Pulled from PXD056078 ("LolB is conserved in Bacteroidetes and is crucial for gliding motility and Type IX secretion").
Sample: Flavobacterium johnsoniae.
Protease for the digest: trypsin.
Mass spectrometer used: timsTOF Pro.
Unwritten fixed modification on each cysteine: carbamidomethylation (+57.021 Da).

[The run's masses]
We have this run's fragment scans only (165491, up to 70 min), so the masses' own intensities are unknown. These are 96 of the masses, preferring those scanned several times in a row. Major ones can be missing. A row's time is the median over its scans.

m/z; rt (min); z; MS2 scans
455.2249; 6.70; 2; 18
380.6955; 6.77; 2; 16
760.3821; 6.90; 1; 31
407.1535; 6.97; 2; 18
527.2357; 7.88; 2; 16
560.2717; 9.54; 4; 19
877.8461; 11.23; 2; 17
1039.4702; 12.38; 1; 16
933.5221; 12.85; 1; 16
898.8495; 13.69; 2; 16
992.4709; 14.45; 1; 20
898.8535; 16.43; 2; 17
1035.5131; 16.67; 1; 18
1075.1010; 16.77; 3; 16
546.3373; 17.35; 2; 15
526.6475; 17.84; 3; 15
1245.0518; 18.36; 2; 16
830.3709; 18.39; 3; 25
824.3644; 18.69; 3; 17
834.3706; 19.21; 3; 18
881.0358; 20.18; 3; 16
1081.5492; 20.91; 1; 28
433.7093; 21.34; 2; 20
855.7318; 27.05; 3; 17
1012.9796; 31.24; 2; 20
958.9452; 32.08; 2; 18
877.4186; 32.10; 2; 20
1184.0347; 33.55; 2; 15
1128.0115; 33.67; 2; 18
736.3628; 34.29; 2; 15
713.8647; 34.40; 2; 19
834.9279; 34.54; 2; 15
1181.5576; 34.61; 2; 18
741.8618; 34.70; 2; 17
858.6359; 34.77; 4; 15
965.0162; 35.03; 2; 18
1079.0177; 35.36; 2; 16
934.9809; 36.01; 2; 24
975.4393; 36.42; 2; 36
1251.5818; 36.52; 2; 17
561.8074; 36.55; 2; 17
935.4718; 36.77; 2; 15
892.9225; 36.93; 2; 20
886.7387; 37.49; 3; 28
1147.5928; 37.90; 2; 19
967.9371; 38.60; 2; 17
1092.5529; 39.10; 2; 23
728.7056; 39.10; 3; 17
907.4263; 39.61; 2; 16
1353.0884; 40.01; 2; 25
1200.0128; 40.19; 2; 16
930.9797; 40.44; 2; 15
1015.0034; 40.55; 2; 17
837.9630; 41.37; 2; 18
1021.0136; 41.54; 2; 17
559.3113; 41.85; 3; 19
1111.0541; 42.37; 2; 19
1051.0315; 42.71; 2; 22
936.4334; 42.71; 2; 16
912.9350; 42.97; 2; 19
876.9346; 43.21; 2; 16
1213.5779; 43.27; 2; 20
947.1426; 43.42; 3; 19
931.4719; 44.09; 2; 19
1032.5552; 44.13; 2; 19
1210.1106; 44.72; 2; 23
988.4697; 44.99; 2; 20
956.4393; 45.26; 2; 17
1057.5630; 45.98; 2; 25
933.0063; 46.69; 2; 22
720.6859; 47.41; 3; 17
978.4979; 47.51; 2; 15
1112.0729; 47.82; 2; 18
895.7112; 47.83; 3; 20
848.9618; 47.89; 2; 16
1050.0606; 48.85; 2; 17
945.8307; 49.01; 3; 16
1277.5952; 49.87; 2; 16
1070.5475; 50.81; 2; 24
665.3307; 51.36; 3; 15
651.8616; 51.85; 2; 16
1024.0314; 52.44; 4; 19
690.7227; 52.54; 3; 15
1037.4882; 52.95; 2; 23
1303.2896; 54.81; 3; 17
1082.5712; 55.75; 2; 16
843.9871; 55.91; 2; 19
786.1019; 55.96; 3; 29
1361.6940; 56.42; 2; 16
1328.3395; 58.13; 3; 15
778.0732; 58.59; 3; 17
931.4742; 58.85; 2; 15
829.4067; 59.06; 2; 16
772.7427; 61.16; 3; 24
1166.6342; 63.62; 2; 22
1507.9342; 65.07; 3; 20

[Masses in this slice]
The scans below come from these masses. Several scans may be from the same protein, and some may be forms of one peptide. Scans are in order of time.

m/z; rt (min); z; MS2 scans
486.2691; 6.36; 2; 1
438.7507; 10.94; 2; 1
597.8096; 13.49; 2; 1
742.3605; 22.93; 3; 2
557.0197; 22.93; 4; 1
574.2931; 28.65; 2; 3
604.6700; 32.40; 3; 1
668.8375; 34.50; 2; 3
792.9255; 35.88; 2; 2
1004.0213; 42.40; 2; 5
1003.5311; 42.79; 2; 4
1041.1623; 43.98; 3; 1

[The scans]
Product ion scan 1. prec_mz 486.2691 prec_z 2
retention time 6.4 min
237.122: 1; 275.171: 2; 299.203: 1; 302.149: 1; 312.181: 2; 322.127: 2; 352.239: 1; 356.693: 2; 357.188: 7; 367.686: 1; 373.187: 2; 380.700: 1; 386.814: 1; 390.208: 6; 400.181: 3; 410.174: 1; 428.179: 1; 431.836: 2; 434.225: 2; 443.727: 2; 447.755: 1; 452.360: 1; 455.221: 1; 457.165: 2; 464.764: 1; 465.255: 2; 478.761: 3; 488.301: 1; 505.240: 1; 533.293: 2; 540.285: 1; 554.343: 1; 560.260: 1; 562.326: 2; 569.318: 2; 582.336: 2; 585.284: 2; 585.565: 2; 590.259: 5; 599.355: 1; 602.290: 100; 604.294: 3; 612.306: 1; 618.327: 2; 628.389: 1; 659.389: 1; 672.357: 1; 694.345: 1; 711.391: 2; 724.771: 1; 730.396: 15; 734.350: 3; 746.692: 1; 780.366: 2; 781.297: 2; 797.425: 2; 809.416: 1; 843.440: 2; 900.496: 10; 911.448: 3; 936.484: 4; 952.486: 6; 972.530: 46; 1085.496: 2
Call: AGLKPDSQR [near certain, 99%]
Ions assigned: 352.239 -> b4-H2O, 356.693 -> y6-H2O++, 357.188 -> y6-NH3++, 373.187 -> y3-NH3, 390.208 -> y3, 428.179 -> int. PDSQ, 505.240 -> y4, 582.336 -> b6, 602.290 -> y5, 730.396 -> y6, 797.425 -> b8, 900.496 -> y8

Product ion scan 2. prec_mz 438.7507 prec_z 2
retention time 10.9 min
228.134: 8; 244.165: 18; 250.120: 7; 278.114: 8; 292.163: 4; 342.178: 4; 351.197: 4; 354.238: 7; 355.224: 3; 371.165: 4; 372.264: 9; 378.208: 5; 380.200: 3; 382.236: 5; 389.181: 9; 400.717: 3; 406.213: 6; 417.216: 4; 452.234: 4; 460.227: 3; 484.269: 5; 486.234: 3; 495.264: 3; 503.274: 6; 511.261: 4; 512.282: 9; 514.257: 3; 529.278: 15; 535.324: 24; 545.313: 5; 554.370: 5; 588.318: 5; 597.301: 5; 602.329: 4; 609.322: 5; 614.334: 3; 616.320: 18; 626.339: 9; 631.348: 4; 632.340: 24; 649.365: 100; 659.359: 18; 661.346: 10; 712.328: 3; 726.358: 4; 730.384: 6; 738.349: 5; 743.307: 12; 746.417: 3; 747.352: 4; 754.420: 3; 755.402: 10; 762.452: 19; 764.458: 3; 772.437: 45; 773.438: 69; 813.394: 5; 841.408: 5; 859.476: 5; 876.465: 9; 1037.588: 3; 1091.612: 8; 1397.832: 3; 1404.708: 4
Call: NLNYKPK [near certain, 99%]
Ions assigned: 228.134 -> b2, 244.165 -> y2, 342.178 -> b3, 372.264 -> y3, 535.324 -> y4, 632.340 -> y5-NH3, 649.365 -> y5, 730.384 -> b6, 762.452 -> y6

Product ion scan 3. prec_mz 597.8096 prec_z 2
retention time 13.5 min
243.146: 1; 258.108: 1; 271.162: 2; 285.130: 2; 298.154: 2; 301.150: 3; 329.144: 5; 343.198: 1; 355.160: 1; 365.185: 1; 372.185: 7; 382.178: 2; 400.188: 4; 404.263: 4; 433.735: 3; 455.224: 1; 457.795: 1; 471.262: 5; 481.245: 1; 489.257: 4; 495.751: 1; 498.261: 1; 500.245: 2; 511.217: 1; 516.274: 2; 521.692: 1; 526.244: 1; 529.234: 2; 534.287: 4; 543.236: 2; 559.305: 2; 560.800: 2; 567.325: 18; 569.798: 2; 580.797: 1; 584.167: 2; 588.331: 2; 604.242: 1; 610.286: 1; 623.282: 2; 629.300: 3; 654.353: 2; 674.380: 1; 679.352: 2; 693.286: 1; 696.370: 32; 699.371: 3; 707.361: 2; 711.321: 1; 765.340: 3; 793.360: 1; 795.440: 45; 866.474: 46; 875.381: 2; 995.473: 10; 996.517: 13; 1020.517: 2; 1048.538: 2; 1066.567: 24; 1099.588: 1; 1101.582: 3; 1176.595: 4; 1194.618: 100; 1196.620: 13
Call: GAAEAVEYTKR [near certain, 99%]
Ions assigned: 301.150 -> a4, 329.144 -> b4, 382.178 -> b5-H2O, 400.188 -> b5, 404.263 -> y3, 433.735 -> y7++, 481.245 -> b6-H2O, 489.257 -> y8-H2O++, 498.261 -> y8++, 567.325 -> y4, 610.286 -> b7-H2O, 679.352 -> y5-NH3, 696.370 -> y5, 795.440 -> y6, 866.474 -> y7, 1020.517 -> b10, 1048.538 -> y9-H2O, 1066.567 -> y9, 1194.618 -> prec

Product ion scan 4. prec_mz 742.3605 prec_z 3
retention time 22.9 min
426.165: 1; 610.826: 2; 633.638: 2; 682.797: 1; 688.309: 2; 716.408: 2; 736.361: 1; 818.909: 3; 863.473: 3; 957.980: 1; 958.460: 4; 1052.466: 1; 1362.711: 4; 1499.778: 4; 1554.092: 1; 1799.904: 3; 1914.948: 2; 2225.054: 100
Call: YFDYHHAANDKFDAINKR [very likely, 90%]
Ions assigned: 426.165 -> b3, 610.826 -> y10++, 716.408 -> y6, 736.361 -> prec-H2O+++, 818.909 -> y14++, 863.473 -> y7, 957.980 -> y16++, 1362.711 -> y12, 1499.778 -> y13, 1799.904 -> y15, 1914.948 -> y16, 2225.054 -> prec

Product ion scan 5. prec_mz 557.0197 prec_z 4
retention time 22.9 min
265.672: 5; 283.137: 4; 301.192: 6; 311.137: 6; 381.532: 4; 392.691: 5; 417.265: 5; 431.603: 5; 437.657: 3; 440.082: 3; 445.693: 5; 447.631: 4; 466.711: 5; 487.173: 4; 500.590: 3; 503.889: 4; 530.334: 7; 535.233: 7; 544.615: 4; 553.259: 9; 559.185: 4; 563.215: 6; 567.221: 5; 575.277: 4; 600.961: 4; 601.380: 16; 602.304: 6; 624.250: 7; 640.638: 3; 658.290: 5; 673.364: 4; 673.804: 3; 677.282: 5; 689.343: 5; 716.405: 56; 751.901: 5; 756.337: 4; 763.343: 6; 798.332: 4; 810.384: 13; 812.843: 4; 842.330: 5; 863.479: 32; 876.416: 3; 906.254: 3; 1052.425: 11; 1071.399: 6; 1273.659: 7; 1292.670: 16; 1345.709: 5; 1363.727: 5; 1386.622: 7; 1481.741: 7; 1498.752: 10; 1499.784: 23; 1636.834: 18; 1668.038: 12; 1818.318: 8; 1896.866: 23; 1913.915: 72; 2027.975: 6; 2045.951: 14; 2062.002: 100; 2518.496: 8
The same neutral mass as scan 4, in a different charge state and at about the same time. Recurring here: that scan's y6, y7 and y13.
Call: YFDYHHAANDKFDAINKR [near certain, 99%]
Ions assigned: 265.672 -> y4++, 301.192 -> y5++, 311.137 -> b2, 417.265 -> y3, 500.590 -> y13+++, 503.889 -> b12+++, 530.334 -> y4, 601.380 -> y5, 602.304 -> y10-NH3++, 716.405 -> y6, 812.843 -> b13++, 863.479 -> y7, 1273.659 -> y11-H2O, 1345.709 -> y12-NH3, 1481.741 -> y13-H2O, 1499.784 -> y13, 1636.834 -> y14, 2062.002 -> y17

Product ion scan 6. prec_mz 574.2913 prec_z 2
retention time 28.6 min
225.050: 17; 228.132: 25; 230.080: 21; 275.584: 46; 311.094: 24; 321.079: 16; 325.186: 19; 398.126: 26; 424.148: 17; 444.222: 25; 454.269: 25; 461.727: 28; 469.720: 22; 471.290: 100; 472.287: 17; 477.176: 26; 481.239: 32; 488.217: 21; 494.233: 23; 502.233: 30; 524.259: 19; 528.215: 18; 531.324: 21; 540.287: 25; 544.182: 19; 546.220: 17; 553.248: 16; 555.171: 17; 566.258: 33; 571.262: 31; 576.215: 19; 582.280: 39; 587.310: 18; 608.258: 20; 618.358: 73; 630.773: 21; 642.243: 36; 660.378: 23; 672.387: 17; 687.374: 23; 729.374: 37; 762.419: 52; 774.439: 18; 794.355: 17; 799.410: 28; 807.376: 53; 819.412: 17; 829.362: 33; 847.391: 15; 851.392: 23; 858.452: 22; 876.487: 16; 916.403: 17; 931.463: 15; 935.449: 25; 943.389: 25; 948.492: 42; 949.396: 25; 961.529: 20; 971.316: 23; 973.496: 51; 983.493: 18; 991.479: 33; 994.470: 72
Call: no confident match

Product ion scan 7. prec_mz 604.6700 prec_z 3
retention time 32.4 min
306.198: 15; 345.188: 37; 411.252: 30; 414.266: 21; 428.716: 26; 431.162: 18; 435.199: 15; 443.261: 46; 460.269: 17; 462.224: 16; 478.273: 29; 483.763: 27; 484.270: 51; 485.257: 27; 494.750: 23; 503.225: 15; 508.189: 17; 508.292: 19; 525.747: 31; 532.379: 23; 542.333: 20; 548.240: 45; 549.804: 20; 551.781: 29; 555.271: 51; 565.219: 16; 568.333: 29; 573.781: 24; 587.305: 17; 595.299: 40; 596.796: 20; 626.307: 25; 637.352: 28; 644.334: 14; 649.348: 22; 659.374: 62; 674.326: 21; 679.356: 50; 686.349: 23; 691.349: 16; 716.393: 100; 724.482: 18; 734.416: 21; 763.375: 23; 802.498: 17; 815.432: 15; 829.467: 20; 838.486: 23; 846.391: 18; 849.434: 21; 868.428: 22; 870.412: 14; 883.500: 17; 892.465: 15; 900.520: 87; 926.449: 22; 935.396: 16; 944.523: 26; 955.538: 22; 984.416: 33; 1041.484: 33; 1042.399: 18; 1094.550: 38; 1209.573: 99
Call: VKTNVPICALGGSVATPK [very likely, 90%]
Ions assigned: 443.261 -> b4, 483.763 -> b9-NH3++, 542.333 -> b5, 649.348 -> b13++, 659.374 -> y7, 716.393 -> y8, 734.416 -> b15++, 829.467 -> y9, 883.500 -> y10-NH3, 900.520 -> y10

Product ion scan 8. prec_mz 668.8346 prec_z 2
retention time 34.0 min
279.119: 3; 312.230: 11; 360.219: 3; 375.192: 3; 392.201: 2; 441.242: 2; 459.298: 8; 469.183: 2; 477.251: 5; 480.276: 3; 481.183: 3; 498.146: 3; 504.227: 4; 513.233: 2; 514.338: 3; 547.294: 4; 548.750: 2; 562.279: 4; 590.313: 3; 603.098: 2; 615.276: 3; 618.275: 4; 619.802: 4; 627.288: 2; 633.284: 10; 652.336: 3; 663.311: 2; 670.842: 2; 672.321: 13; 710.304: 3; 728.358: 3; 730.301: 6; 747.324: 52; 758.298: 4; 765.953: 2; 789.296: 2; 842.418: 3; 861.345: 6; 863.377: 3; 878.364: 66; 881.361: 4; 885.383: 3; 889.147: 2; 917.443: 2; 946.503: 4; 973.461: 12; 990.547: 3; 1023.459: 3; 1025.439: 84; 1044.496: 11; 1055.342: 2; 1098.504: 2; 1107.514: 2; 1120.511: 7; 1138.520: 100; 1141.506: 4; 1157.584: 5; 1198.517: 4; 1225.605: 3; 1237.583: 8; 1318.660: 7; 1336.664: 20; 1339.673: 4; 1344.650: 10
Call: VVLFMNEENGGK [near certain, 99%]
Ions assigned: 312.230 -> b3, 375.192 -> y4, 392.201 -> int. LFM, 459.298 -> b4, 615.276 -> y6-H2O, 633.284 -> y6, 730.301 -> y7-NH3, 747.324 -> y7, 861.345 -> y8-NH3, 878.364 -> y8, 1025.439 -> y9, 1120.511 -> y10-H2O, 1138.520 -> y10, 1237.583 -> y11, 1336.664 -> prec

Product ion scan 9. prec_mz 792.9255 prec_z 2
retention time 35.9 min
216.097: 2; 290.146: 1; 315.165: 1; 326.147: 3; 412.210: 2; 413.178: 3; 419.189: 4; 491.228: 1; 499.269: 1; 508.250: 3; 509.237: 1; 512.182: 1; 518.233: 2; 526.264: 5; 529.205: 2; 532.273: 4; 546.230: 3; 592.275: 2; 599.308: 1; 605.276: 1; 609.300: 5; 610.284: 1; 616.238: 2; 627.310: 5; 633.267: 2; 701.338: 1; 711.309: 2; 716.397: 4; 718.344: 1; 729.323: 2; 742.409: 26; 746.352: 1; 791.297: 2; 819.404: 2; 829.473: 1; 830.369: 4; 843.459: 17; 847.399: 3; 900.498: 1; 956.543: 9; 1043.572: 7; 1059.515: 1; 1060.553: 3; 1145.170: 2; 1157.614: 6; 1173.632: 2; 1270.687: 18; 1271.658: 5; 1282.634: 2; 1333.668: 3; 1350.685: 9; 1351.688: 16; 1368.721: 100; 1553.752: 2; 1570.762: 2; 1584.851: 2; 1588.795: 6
Call: TNVPICALGGSVATPK [near certain, 99%]
Ions assigned: 216.097 -> b2, 315.165 -> b3, 716.397 -> y8, 742.409 -> y15++, 829.473 -> y9, 900.498 -> y10, 1060.553 -> y11, 1173.632 -> y12, 1270.687 -> y13, 1584.851 -> prec

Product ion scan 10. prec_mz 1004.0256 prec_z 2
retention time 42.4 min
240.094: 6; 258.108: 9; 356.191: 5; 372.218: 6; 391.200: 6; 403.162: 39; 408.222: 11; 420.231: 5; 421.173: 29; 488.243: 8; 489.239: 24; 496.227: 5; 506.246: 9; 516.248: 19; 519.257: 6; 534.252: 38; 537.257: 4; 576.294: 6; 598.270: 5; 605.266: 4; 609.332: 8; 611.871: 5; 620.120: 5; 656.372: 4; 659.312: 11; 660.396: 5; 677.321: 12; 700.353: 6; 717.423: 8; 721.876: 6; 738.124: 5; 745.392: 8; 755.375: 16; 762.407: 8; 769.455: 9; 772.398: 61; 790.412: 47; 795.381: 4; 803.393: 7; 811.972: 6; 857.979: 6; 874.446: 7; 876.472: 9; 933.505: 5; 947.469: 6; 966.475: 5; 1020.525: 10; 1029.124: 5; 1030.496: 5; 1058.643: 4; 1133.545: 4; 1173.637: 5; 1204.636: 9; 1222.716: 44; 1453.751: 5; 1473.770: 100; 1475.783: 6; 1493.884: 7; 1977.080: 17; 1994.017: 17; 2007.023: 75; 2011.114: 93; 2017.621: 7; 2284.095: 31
Call: EQYIPTAAISTN(+0.98)GAELLSK [likely, 80%]
Ions assigned: 240.094 -> b2-H2O, 258.108 -> b2, 403.162 -> b3-H2O, 421.173 -> b3, 516.248 -> b4-H2O, 534.252 -> b4, 660.396 -> y6, 717.423 -> y7, 803.393 -> b7, 874.446 -> b8, 933.505 -> y9, 1020.525 -> y10, 1204.636 -> y12, 1473.770 -> y15, 2007.023 -> prec

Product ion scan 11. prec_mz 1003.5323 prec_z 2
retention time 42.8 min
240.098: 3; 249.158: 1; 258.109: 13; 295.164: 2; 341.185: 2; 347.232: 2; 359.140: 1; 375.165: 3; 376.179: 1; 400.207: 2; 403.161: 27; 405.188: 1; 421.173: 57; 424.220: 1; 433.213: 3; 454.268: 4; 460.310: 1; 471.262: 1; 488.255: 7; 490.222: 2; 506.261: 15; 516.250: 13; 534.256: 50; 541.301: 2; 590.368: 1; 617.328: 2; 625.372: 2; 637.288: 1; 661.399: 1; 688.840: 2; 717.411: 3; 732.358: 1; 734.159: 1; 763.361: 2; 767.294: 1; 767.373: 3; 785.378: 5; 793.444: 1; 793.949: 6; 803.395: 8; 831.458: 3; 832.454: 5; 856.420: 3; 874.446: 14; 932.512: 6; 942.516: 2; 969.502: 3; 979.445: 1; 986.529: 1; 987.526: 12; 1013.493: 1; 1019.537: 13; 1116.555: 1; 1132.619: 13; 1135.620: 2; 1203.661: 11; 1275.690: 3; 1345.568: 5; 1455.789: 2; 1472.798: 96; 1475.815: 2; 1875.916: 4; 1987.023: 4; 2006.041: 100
Call: EQYIPTAAISTNGAELLSK [near certain, 99%]
Ions assigned: 240.098 -> b2-H2O, 258.109 -> b2, 341.185 -> int. PTAA, 347.232 -> y3, 403.161 -> b3-H2O, 421.173 -> b3, 454.268 -> int. PTAAI, 460.310 -> y4, 506.261 -> a4, 516.250 -> b4-H2O, 534.256 -> b4, 541.301 -> int. PTAAIS, 717.411 -> y7, 732.358 -> b6, 785.378 -> b7-H2O, 793.444 -> y16++, 803.395 -> b7, 831.458 -> y8, 856.420 -> b8-H2O, 932.512 -> y9, 969.502 -> b9-H2O, 987.526 -> b9, 1019.537 -> y10, 1132.619 -> y11, 1203.661 -> y12, 1472.798 -> y15, 2006.041 -> prec

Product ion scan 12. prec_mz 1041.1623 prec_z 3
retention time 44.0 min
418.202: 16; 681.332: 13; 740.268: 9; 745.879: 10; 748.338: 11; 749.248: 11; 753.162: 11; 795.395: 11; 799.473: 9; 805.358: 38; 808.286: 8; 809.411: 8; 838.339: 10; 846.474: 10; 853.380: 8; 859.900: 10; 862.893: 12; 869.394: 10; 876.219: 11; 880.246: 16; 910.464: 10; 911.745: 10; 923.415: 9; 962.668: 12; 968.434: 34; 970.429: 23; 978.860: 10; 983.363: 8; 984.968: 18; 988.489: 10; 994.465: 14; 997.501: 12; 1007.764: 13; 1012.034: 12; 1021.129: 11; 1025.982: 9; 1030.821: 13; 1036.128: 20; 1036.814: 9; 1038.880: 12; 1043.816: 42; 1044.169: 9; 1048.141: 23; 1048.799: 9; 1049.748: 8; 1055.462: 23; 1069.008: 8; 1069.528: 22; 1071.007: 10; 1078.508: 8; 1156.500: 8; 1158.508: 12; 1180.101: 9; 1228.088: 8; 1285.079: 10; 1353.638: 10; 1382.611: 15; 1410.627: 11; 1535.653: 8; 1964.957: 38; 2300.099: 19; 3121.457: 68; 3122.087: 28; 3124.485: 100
Call: IVFYNRPMNPENIETFTSYGACVDQR [very likely, 90%]
Ions assigned: 418.202 -> y3, 681.332 -> b11++, 748.338 -> y6, 805.358 -> y7, 970.429 -> y24+++, 1055.462 -> y9, 1069.008 -> b18-NH3++, 1156.500 -> y10

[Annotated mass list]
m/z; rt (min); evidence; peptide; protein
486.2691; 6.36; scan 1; AGLKPDSQR; Carboxypeptidase Q (A5FE42)
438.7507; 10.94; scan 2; NLNYKPK; Carboxypeptidase Q (A5FE42)
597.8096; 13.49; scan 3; GAAEAVEYTKR; Carboxypeptidase Q (A5FE42)
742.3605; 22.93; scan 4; YFDYHHAANDKFDAINKR; Carboxypeptidase Q (A5FE42)
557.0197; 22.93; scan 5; YFDYHHAANDKFDAINKR; Carboxypeptidase Q (A5FE42)
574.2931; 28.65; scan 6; unlabelled; -
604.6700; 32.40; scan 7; VKTNVPICALGGSVATPK; Carboxypeptidase Q (A5FE42)
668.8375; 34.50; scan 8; VVLFMNEENGGK; Carboxypeptidase Q (A5FE42)
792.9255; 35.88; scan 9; TNVPICALGGSVATPK; Carboxypeptidase Q (A5FE42)
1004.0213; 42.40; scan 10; EQYIPTAAISTN(+0.98)GAELLSK (uncertain); Carboxypeptidase Q (A5FE42), if the peptide is right
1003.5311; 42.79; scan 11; EQYIPTAAISTNGAELLSK; Carboxypeptidase Q (A5FE42)
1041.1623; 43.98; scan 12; IVFYNRPMNPENIETFTSYGACVDQR; Carboxypeptidase Q (A5FE42)

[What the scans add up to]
- Scans 1, 2, 3, 4, 5, 7, 8, 9, 11 and 12: 9 peptides of Carboxypeptidase Q (Fjoh_3518, A5FE42). These scans cover residues 60-70, 105-122, 150-175, 216-234, 309-315, 320-331 and 410-436 of its 463 residues. Scan 10 may belong here too.